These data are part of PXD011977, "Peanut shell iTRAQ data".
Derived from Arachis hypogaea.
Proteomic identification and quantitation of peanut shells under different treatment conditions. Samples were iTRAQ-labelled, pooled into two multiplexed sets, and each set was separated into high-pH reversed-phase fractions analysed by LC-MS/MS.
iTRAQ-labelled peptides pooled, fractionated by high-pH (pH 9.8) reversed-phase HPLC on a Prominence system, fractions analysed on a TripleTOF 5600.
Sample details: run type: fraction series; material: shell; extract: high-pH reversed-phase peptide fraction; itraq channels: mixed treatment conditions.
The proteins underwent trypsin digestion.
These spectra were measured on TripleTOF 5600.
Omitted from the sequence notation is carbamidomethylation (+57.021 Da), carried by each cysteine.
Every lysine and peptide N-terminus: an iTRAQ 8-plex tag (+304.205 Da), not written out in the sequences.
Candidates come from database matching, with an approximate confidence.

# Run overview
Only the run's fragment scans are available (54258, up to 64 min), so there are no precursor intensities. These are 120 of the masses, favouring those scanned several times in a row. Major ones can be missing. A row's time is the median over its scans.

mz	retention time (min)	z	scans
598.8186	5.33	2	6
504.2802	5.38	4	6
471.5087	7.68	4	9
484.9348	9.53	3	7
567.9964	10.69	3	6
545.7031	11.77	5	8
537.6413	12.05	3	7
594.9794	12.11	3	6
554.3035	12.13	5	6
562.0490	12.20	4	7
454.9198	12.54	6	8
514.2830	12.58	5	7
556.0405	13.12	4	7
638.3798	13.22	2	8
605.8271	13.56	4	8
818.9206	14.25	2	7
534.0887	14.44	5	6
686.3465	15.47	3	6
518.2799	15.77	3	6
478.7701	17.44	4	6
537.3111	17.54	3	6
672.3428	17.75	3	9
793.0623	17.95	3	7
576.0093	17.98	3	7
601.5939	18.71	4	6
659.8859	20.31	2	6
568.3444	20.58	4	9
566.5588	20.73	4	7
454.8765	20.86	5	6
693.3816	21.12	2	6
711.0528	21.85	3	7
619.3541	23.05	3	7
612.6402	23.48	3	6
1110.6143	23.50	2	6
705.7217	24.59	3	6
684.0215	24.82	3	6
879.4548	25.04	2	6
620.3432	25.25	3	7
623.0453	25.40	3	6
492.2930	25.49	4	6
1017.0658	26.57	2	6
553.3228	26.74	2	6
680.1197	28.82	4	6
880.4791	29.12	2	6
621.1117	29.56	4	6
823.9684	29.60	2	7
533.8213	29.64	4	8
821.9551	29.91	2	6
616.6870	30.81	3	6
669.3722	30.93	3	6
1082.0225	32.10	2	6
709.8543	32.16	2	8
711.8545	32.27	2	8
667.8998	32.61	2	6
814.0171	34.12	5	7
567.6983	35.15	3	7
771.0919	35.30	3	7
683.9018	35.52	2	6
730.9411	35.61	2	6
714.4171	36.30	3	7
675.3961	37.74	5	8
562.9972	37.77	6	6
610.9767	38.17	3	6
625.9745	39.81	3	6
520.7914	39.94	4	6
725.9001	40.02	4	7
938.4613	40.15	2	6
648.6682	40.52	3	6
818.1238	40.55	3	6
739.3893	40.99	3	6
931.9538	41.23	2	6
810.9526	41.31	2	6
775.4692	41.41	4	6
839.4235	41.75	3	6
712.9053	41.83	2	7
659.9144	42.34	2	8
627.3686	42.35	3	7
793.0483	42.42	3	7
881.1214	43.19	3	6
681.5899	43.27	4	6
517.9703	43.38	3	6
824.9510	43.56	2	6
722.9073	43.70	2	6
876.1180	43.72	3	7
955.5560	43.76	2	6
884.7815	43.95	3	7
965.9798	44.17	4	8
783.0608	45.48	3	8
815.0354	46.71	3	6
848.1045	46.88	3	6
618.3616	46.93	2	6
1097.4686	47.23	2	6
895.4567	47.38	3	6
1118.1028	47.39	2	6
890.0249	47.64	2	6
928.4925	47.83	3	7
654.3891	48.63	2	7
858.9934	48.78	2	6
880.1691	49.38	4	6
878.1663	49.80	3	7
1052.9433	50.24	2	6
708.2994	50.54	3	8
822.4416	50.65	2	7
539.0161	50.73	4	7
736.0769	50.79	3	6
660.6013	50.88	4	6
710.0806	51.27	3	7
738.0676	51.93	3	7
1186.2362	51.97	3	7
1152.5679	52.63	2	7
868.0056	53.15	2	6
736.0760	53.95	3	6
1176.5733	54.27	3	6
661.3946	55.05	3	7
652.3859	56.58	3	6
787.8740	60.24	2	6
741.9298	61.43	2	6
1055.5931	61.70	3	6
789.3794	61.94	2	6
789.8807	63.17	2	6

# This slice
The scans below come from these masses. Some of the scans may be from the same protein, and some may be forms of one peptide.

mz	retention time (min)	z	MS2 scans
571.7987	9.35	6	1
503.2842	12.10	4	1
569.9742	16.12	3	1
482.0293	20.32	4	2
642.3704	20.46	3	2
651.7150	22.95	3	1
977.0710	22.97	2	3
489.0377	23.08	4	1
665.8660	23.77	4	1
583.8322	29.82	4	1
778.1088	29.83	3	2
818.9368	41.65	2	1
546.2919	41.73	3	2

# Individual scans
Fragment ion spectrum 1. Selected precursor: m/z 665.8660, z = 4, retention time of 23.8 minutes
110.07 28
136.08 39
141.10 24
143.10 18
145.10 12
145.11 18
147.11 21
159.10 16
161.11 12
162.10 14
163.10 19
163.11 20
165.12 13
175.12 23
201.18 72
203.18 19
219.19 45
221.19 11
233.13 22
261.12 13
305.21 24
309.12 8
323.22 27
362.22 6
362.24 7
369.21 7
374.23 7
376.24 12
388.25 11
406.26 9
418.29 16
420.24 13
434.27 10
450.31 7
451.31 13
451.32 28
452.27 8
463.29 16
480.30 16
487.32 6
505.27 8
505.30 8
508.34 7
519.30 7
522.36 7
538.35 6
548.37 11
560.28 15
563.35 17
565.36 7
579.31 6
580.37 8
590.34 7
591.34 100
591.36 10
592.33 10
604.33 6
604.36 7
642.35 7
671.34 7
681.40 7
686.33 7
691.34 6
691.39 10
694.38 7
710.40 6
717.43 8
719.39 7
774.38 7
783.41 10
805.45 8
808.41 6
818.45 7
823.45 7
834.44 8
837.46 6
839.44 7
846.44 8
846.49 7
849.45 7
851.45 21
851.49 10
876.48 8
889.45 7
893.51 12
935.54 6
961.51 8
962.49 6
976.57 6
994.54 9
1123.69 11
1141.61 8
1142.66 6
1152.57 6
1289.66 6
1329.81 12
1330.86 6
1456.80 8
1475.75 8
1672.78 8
Annotated peaks: 175.12 [y1], 893.51 [y6], 994.54 [y7], 1141.61 [y8], 406.26 [b1], 463.29 [b2], 591.34 [b3], 851.45 [b5], 876.48 [y6-NH3], 976.57 [y7-H2O], 719.39 [y11-H2O(2+)], 783.41 [y12-H2O(2+)], 834.44 [b5-NH3], 563.35 [a3], 823.45 [a5], 136.08 [immonium Y], 305.21 [cleaved tag]
Peptide matches:
1) TGQPYILQTNVFTGGKGDR - 90%

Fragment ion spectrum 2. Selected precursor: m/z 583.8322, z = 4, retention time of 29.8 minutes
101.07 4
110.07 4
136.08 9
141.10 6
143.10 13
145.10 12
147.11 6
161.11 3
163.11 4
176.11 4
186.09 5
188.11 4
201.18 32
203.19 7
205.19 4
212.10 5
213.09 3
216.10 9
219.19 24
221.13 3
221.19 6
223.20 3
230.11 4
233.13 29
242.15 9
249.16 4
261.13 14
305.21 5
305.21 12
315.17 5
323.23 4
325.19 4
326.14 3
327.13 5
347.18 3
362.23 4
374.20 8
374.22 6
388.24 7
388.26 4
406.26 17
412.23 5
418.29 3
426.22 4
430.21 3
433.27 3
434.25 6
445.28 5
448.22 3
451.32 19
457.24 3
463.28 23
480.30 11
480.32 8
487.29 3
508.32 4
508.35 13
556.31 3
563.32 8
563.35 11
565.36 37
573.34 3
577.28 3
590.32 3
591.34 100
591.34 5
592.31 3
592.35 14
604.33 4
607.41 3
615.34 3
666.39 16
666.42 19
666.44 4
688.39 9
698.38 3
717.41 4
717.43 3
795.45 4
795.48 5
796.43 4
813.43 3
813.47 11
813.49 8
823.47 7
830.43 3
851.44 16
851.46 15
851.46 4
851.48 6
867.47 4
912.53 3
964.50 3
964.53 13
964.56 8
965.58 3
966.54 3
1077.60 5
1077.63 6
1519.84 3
Against scan 1, this peptide measures about 328.14 Da lighter. Shared peaks include that scan's b1, b2, b3 and b5. Shifted by that mass: scan 1's y7 to 666.42 (y4 here), y8 to 813.47 (y5 here).
Annotated peaks: 451.32 [y1], 508.35 [y2], 565.36 [y3], 666.42 [y4], 813.47 [y5], 912.53 [y6], 406.26 [b1], 463.28 [b2], 591.34 [b3], 688.39 [b4], 851.46 [b5], 964.53 [b6], 1077.63 [b7], 1519.84 [b11], 325.19 [y4-NH3(2+)], 795.48 [y5-H2O], 445.28 [b2-H2O], 563.35 [a3], 216.10 [internal-TGG], 315.17 [internal-TNV], 457.24 [internal-LQTN], 487.29 [internal-PYIL], 615.34 [internal-PYILQ], 101.07 [immonium Q], 136.08 [immonium Y], 305.21 [cleaved tag]
Peptide matches:
1) TGQPYILQTNVFTGGK - 99%

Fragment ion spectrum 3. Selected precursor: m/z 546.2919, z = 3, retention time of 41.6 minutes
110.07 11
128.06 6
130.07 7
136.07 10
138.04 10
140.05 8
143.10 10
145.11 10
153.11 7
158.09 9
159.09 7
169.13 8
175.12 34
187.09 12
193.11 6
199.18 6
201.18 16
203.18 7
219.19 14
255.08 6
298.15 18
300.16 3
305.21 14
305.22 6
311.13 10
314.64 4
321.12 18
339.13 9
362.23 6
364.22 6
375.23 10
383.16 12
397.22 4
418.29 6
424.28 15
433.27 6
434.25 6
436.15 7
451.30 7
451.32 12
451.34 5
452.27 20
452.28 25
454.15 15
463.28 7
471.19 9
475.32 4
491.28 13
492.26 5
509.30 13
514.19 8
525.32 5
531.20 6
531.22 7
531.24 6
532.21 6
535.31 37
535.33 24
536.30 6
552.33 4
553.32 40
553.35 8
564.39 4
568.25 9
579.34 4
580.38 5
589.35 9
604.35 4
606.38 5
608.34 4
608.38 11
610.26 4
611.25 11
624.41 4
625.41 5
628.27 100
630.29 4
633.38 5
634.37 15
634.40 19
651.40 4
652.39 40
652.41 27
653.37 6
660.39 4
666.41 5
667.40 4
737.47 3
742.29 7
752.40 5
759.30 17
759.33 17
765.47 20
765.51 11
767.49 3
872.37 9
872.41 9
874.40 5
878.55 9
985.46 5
Annotated peaks: 175.12 [y1], 531.22 [y5], 628.27 [y6], 314.64 [y6(2+)], 759.30 [y7], 872.41 [y8], 985.46 [y9], 452.28 [b1], 553.32 [b2], 652.39 [b3], 765.47 [b4], 878.55 [b5], 158.09 [y1-NH3], 514.19 [y5-NH3], 610.26 [y6-H2O], 611.25 [y6-NH3], 742.29 [y7-NH3], 535.31 [b2-H2O], 634.40 [b3-H2O], 424.28 [a1], 624.41 [a3], 454.15 [internal-PN[Ammonia-loss]GSD]
Peptide matches:
1) FTVLLMPN[Ammonia-loss]GSDR - 70%

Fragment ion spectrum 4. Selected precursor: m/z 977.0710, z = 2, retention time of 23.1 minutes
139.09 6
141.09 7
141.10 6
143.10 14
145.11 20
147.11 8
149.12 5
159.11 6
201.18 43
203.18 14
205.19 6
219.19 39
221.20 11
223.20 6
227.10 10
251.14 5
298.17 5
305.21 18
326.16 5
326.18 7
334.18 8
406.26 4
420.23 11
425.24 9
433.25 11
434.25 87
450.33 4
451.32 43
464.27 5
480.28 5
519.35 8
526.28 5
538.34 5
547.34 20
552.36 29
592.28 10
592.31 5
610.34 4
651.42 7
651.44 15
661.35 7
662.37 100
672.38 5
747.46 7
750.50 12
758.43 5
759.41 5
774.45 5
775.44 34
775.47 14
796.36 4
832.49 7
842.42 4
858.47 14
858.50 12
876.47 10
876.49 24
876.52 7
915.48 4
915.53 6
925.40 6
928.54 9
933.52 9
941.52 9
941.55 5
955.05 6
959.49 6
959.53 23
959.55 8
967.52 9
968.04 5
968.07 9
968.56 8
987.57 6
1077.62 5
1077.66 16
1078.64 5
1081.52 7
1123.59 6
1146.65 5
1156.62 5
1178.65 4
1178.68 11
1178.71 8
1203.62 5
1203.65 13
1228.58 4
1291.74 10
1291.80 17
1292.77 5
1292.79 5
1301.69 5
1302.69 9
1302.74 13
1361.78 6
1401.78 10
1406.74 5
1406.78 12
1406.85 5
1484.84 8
Annotated peaks: 451.32 [y1], 552.36 [y2], 651.44 [y3], 750.50 [y4], 1077.66 [y7], 1178.68 [y8], 1291.80 [y9], 1406.78 [y10], 434.25 [b1], 547.34 [b2], 662.37 [b3], 775.44 [b4], 876.49 [b5], 1203.65 [b8], 1302.69 [b9], 1401.78 [b10], 959.55 [y6-NH3], 858.50 [b5-H2O], 959.53 [b6-H2O], 1484.84 [b11-H2O], 406.26 [a1], 519.35 [a2], 968.07 [precursor-H2O(2+)], 968.56 [precursor-NH3(2+)], 425.24 [internal-PEVV], 526.28 [internal-PEVVT], 305.21 [cleaved tag]
Peptide matches:
1) ELDLTTPEVVTK - 99%

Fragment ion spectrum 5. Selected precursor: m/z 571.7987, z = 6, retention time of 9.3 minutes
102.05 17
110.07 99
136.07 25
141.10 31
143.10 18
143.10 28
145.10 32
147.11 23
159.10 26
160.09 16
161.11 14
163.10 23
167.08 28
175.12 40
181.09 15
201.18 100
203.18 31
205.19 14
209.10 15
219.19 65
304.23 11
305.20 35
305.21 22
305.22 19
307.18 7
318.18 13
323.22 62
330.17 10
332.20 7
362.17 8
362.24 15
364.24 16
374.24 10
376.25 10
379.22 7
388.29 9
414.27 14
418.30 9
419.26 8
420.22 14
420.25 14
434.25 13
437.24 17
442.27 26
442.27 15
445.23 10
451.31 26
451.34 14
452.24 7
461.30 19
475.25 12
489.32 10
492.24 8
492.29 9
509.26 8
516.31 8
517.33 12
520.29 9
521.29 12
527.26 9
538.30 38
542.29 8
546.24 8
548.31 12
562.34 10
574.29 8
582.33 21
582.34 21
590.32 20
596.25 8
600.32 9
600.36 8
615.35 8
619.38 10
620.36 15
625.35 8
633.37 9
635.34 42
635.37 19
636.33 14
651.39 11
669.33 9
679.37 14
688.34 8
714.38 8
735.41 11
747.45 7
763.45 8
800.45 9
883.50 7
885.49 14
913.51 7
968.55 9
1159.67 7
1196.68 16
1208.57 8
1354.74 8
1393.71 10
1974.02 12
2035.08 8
Annotated peaks: no ion series assigned
Peptide matches: not identified

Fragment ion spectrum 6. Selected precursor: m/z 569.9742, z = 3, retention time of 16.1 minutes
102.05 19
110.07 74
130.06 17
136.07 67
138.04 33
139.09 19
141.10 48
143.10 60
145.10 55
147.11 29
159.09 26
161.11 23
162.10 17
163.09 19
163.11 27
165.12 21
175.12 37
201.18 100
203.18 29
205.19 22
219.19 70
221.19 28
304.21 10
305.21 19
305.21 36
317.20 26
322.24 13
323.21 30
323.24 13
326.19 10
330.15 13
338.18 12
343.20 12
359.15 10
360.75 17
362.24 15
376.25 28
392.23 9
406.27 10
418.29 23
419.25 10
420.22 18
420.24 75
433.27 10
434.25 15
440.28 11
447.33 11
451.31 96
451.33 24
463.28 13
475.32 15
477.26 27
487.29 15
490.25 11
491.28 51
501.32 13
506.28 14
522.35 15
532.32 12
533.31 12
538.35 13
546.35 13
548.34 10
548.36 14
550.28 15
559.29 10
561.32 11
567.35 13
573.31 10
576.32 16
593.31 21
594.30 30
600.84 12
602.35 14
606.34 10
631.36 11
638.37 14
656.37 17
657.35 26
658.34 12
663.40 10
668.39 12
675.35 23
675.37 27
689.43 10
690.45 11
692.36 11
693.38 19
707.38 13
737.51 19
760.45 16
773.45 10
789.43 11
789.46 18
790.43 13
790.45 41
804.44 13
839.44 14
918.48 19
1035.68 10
Annotated peaks: 175.12 [y1], 343.20 [y3], 506.28 [y4], 593.31 [y5], 692.36 [y6], 789.43 [y7], 918.48 [y8], 420.24 [b1], 491.28 [b2], 675.37 [b4], 326.19 [y3-NH3], 675.35 [y6-NH3], 338.18 [y6-NH3(2+)], 657.35 [b4-H2O], 463.28 [a2], 102.05 [immonium E], 136.07 [immonium Y]
Peptide matches:
1) DAPSIEPVSYAPR at M+2 - 99%

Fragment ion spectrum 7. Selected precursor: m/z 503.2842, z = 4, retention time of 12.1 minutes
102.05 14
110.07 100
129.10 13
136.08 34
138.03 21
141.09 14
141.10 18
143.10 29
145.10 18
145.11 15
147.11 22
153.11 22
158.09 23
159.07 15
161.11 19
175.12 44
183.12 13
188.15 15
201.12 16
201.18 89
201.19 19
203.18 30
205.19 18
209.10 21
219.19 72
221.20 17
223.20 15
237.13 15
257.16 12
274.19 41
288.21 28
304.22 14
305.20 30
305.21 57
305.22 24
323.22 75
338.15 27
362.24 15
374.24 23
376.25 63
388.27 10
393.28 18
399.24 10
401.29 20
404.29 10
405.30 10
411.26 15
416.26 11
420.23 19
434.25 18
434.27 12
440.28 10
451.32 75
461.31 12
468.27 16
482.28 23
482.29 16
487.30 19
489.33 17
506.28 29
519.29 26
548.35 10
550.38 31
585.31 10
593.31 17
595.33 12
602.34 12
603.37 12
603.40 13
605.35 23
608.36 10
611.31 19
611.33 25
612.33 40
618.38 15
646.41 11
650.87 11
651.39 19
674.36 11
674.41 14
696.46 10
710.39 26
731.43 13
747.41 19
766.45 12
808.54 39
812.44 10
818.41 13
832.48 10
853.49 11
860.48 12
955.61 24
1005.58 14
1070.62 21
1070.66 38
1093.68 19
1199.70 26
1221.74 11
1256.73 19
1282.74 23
Annotated peaks: 175.12 [y1], 274.19 [y2], 482.28 [y4], 710.39 [y6], 376.25 [b1], 808.54 [b2], 955.61 [b3], 650.87 [b6(2+)], 158.09 [y1-NH3], 593.31 [y5-H2O], 338.15 [internal-EAH], 102.05 [immonium E], 110.07 [immonium H]
Peptide matches:
1) AKFDETVEAHVR - 99%

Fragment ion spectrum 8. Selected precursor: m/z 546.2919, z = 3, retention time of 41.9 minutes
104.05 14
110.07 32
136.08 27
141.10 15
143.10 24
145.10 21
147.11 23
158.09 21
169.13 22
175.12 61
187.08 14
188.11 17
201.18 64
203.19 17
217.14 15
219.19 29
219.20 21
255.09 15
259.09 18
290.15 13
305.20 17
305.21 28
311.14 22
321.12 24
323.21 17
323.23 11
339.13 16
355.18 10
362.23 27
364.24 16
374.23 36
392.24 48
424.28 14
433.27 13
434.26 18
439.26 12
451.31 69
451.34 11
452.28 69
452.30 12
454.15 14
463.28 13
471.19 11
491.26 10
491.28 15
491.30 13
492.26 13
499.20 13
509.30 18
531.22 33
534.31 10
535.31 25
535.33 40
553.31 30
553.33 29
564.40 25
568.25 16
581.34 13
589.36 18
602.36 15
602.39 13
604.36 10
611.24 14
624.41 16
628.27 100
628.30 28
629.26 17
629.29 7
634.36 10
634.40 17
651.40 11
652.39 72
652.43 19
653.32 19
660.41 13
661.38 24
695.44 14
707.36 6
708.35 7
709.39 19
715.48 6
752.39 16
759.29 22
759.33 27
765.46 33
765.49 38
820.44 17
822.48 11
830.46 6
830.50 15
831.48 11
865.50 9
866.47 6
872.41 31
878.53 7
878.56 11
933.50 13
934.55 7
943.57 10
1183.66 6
Annotated peaks: 175.12 [y1], 290.15 [y2], 531.22 [y5], 628.27 [y6], 872.41 [y8], 452.28 [b1], 553.33 [b2], 652.39 [b3], 765.49 [b4], 878.56 [b5], 158.09 [y1-NH3], 611.24 [y6-NH3], 535.33 [b2-H2O], 634.40 [b3-H2O], 424.28 [a1], 624.41 [a3], 454.15 [internal-PN[Ammonia-loss]GSD], 104.05 [immonium M]
Peptide matches:
1) FTVLLMPN[Ammonia-loss]GSDR - 70%

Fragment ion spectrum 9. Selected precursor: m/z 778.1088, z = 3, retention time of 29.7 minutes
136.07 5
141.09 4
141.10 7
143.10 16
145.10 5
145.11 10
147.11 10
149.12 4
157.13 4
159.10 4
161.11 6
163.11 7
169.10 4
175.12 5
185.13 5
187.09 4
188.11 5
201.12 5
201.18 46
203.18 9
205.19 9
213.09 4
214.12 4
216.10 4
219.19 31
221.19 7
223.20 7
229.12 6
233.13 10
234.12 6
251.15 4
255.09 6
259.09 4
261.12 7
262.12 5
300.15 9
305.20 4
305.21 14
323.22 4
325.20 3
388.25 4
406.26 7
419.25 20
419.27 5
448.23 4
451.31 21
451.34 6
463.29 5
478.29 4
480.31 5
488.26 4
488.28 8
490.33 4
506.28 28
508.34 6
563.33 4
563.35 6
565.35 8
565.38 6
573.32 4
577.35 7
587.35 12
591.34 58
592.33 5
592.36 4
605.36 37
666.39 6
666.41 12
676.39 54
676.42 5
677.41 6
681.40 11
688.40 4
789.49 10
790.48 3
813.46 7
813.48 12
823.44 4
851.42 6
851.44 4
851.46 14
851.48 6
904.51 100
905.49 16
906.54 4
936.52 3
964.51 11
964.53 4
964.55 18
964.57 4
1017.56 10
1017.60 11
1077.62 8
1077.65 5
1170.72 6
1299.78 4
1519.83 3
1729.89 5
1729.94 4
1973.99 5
Same neutral mass as scan 2, at another charge and at about the same time. Recurring here: that scan's b5, b6, b7, b11, y1, y2, y4 and y5.
Annotated peaks: 451.31 [y1], 508.34 [y2], 666.41 [y4], 813.48 [y5], 406.26 [b1], 591.34 [b3], 688.40 [b4], 851.46 [b5], 964.55 [b6], 1077.62 [b7], 1519.83 [b11], 490.33 [y2-H2O], 325.20 [y4-NH3(2+)], 676.39 [y10-NH3(2+)], 573.32 [b3-H2O], 563.35 [a3], 216.10 [internal-TGG], 136.07 [immonium Y], 305.21 [cleaved tag]
Peptide matches:
1) TGQPYILQTNVFTGGK - 99%

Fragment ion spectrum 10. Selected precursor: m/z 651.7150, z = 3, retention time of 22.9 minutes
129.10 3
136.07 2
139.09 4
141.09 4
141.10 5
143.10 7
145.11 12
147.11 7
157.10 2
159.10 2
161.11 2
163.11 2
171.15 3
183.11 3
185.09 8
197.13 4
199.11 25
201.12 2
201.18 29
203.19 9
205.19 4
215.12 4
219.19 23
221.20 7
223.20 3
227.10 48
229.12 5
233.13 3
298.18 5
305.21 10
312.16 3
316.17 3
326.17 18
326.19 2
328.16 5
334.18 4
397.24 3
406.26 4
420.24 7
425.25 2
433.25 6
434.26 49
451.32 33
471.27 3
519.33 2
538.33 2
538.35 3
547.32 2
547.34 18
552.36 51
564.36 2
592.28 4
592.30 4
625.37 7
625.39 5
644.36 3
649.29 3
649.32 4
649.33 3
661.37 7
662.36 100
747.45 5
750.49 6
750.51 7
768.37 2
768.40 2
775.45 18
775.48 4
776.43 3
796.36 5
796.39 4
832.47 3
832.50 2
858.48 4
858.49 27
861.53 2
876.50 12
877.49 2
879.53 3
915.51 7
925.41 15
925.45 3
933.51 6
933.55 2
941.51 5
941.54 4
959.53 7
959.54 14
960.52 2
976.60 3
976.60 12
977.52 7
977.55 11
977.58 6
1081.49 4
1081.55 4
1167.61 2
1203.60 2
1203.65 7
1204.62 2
Same neutral mass as scan 4, in a different charge state and at about the same time. Shared peaks include that scan's b2, b3, b4, b5, b8, y1, y2 and y4.
Annotated peaks: 451.32 [y1], 552.36 [y2], 750.51 [y4], 976.60 [y6], 434.26 [b1], 547.34 [b2], 662.36 [b3], 775.45 [b4], 876.50 [b5], 977.55 [b6], 1203.65 [b8], 861.53 [y5-H2O], 644.36 [b3-H2O], 858.49 [b5-H2O], 959.54 [b6-H2O], 406.26 [a1], 747.45 [a4], 183.11 [internal-VT-H2O], 199.11 [internal-TP], 201.12 [internal-VT], 227.10 [internal-PE], 229.12 [internal-LD], 326.17 [internal-PEV], 305.21 [cleaved tag]
Peptide matches:
1) ELDLTTPEVVTK - 99%

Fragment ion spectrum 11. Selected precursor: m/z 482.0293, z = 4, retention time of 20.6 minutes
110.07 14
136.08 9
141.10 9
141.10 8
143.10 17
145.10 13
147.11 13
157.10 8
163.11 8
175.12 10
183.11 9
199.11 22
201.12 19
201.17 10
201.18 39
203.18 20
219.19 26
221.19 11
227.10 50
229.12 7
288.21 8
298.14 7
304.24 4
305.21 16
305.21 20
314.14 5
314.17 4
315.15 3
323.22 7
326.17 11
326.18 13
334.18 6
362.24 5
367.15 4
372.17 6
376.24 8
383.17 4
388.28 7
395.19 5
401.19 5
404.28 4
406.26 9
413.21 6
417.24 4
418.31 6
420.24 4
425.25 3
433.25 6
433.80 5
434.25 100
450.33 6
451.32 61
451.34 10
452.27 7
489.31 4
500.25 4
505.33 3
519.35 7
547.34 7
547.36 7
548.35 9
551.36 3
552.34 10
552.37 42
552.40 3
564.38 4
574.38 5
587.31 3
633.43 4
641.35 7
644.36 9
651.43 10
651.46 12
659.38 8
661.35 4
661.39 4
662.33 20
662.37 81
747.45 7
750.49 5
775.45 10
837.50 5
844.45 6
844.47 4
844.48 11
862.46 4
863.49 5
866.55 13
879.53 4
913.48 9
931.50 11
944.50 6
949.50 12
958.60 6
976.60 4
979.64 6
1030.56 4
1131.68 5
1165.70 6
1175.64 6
Annotated peaks: 451.32 [y1], 552.37 [y2], 651.43 [y3], 750.49 [y4], 976.60 [y6], 434.25 [b1], 547.34 [b2], 662.37 [b3], 775.45 [b4], 949.50 [b6], 633.43 [y3-H2O], 958.60 [y6-H2O], 644.36 [b3-H2O], 844.47 [b5-H2O], 931.50 [b6-H2O], 406.26 [a1], 519.35 [a2], 747.45 [a4], 314.14 [internal-SPE], 305.21 [cleaved tag]
Peptide matches:
1) ELDLSSPEVVTK - 99%

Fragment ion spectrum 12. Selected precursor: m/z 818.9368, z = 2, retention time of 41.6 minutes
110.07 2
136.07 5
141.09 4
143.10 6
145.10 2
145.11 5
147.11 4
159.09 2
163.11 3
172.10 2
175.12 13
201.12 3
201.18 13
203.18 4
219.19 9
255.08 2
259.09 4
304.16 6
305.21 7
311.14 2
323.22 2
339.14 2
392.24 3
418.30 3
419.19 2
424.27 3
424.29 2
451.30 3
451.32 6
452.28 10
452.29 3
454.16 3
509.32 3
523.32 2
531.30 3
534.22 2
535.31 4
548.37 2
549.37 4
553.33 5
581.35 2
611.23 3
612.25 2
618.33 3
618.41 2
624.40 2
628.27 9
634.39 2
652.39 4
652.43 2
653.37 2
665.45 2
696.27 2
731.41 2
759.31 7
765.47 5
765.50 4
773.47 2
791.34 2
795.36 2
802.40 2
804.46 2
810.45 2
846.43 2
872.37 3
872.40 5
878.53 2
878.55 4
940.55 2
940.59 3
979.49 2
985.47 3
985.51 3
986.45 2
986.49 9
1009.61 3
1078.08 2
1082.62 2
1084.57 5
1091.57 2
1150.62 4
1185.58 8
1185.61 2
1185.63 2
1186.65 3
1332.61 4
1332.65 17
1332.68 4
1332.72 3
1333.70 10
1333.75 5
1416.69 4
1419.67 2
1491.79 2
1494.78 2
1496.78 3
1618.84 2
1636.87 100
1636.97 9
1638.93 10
Annotated peaks: 175.12 [y1], 628.27 [y6], 759.31 [y7], 872.40 [y8], 985.47 [y9], 1185.61 [y11], 452.28 [b1], 553.33 [b2], 652.39 [b3], 765.47 [b4], 878.55 [b5], 1009.61 [b6], 611.23 [y6-NH3], 535.31 [b2-H2O], 634.39 [b3-H2O], 1186.65 [b8-NH3], 424.29 [a1], 624.40 [a3], 1636.87 [precursor]
Peptide matches:
1) FTVLLMPN[Ammonia-loss]GSDR - 70%

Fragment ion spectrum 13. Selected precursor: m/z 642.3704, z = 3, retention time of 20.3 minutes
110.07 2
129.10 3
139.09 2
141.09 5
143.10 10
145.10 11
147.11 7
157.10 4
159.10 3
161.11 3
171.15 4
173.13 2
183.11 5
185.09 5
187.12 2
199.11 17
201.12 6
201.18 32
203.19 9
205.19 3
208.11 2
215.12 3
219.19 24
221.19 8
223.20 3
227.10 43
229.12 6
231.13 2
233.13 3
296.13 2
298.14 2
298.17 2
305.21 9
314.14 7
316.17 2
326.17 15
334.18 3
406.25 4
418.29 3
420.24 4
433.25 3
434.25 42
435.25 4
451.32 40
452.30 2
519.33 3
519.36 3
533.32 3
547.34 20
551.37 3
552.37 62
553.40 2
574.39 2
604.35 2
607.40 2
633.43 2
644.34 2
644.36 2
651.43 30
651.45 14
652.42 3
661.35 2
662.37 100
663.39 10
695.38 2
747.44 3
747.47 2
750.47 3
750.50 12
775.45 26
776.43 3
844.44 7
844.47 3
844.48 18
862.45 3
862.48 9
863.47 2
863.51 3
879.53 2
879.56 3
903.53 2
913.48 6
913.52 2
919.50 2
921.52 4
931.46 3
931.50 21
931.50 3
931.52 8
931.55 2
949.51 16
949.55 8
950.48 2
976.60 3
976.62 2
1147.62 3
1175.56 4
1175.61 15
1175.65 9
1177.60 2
The same neutral mass as scan 11, at another charge and at about the same time. Shared peaks include scan 11's b3, b4, b6, y1, y2, y3, y4 and y6.
Annotated peaks: 451.32 [y1], 552.37 [y2], 651.43 [y3], 750.50 [y4], 879.53 [y5], 976.60 [y6], 434.25 [b1], 547.34 [b2], 662.37 [b3], 775.45 [b4], 862.48 [b5], 949.51 [b6], 1175.61 [b8], 633.43 [y3-H2O], 644.36 [b3-H2O], 844.47 [b5-H2O], 931.50 [b6-H2O], 406.25 [a1], 921.52 [a6], 1147.62 [a8], 157.10 [internal-SP-CO], 173.13 [internal-LS-CO], 183.11 [internal-LS-H2O], 185.09 [internal-SP], 199.11 [internal-PE-CO], 201.12 [internal-LS], 227.10 [internal-PE], 229.12 [internal-LD], 326.17 [internal-PEV], 305.21 [cleaved tag]
Peptide matches:
1) ELDLSSPEVVTK - 99%

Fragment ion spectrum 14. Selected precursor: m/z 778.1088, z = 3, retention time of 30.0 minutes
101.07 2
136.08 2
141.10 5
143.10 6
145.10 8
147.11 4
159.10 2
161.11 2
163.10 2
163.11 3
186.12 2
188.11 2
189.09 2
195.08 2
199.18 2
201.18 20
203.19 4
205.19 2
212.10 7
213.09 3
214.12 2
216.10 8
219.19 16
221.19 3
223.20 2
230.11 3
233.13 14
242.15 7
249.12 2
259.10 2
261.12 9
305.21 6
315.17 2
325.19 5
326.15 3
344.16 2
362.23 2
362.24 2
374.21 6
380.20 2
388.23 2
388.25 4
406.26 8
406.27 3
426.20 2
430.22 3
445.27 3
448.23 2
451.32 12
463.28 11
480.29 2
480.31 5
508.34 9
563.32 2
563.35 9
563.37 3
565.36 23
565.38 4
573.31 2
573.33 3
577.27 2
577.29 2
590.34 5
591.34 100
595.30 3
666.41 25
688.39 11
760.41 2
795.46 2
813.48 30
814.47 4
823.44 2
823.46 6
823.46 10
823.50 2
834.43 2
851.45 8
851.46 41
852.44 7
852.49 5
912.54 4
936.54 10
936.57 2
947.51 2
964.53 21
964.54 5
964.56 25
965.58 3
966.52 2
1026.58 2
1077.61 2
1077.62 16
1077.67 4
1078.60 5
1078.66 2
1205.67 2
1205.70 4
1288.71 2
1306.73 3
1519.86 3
Same precursor as scan 9 and at about the same time. Recurring here: scan 9's b4, b5, b6, b7, y1, y2, y4 and y5.
Annotated peaks: 451.32 [y1], 508.34 [y2], 565.36 [y3], 666.41 [y4], 813.48 [y5], 912.54 [y6], 1026.58 [y7], 406.26 [b1], 463.28 [b2], 591.34 [b3], 688.39 [b4], 851.46 [b5], 964.54 [b6], 1077.62 [b7], 1205.67 [b8], 1306.73 [b9], 1519.86 [b11], 795.46 [y5-H2O], 814.47 [y12-NH3(2+)], 445.27 [b2-H2O], 573.33 [b3-H2O], 834.43 [b5-NH3], 947.51 [b6-NH3], 1288.71 [b9-H2O], 563.35 [a3], 823.46 [a5], 186.12 [internal-NV-CO], 212.10 [internal-QT-H2O], 214.12 [internal-NV], 216.10 [internal-TN], 230.11 [internal-QT], 233.13 [internal-PY-CO], 242.15 [internal-LQ], 249.12 [internal-FT], 261.12 [internal-PY], 326.15 [internal-QTN-H2O], 344.16 [internal-QTN], 374.21 [internal-PYI], 101.07 [immonium Q], 136.08 [immonium Y], 305.21 [cleaved tag]
Peptide matches:
1) TGQPYILQTNVFTGGK - 99%

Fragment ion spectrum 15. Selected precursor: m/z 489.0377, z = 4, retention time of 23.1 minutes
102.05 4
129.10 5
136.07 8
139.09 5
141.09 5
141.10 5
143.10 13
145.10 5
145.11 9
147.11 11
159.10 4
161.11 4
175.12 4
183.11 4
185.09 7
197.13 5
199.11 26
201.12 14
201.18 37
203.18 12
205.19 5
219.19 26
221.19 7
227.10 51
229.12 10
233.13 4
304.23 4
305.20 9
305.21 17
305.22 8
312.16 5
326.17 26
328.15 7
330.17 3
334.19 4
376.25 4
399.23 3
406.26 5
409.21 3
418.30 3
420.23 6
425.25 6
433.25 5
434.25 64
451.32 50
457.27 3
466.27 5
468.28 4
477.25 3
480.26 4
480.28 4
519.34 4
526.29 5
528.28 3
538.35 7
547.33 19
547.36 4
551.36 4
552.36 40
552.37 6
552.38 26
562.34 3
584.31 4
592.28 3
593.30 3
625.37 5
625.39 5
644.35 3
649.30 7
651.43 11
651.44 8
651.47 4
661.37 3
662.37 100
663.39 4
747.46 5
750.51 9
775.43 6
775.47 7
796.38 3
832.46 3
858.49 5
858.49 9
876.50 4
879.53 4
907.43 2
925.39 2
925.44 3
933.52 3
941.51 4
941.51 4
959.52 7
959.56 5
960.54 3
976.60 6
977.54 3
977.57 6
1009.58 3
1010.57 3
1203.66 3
Same neutral mass as scan 10, in a different charge state and at about the same time. Recurring here: scan 10's b3, b5, b6, b8, y1, y2, y4 and y6.
Annotated peaks: 451.32 [y1], 552.37 [y2], 651.44 [y3], 750.51 [y4], 879.53 [y5], 976.60 [y6], 434.25 [b1], 547.33 [b2], 662.37 [b3], 876.50 [b5], 977.54 [b6], 1203.66 [b8], 959.56 [y6-NH3], 480.28 [y6-NH3(2+)], 644.35 [b3-H2O], 858.49 [b5-H2O], 959.52 [b6-H2O], 406.26 [a1], 519.34 [a2], 326.17 [internal-PEV], 328.15 [internal-TPE], 526.29 [internal-PEVVT], 102.05 [immonium E]
Peptide matches:
1) ELDLTTPEVVTK - 99%

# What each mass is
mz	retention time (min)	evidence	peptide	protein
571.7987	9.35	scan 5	unassigned	-
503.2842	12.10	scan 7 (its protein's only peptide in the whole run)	AKFDETVEAHVR	CL1 (A0A445CGA6) (rests on one peptide)
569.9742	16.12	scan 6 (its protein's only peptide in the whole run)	DAPSIEPVSYAPR at M+2	CL1 (A0A445CGA6) (rests on one peptide)
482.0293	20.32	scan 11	ELDLSSPEVVTK	ERBB-3 BINDING PROTEIN 1 (A0A444ZJQ9)
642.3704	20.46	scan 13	ELDLSSPEVVTK	ERBB-3 BINDING PROTEIN 1 (A0A444ZJQ9)
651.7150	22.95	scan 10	ELDLTTPEVVTK	a variant or close relative of ERBB-3 BINDING PROTEIN 1 (A0A444ZJQ9)
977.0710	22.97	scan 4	ELDLTTPEVVTK	a variant or close relative of ERBB-3 BINDING PROTEIN 1 (A0A444ZJQ9)
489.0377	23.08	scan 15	ELDLTTPEVVTK	a variant or close relative of ERBB-3 BINDING PROTEIN 1 (A0A444ZJQ9)
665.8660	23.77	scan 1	TGQPYILQTNVFTGGKGDR	Xyloglucan endotransglucosylase/hydrolase (A0A444YRT1)
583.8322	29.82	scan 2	TGQPYILQTNVFTGGK	Xyloglucan endotransglucosylase/hydrolase (A0A444YRT1)
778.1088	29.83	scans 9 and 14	TGQPYILQTNVFTGGK	Xyloglucan endotransglucosylase/hydrolase (A0A444YRT1)
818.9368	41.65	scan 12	FTVLLMPN[Ammonia-loss]GSDR (uncertain)	ERBB-3 BINDING PROTEIN 1 (A0A444ZJQ9), if the peptide is right
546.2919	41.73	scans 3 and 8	FTVLLMPN[Ammonia-loss]GSDR (uncertain)	ERBB-3 BINDING PROTEIN 1 (A0A444ZJQ9), if the peptide is right

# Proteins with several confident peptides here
- Scans 1, 2, 9 and 14: 2 peptides of Xyloglucan endotransglucosylase/hydrolase (Ahy_B06g084386, A0A444YRT1). These scans cover residues 120-138 of its 297 residues.
- Scans 4, 10, 11, 13 and 15: 2 peptides of ERBB-3 BINDING PROTEIN 1 (Ahy_B04g071034, A0A444ZJQ9) or of its close relatives. Scans 3, 8 and 12 may belong here too.
- Scans 6 and 7: 2 peptides of CL1 (Ahy_A07g036480, A0A445CGA6). These scans cover residues 128-140 and 221-232 of its 434 residues.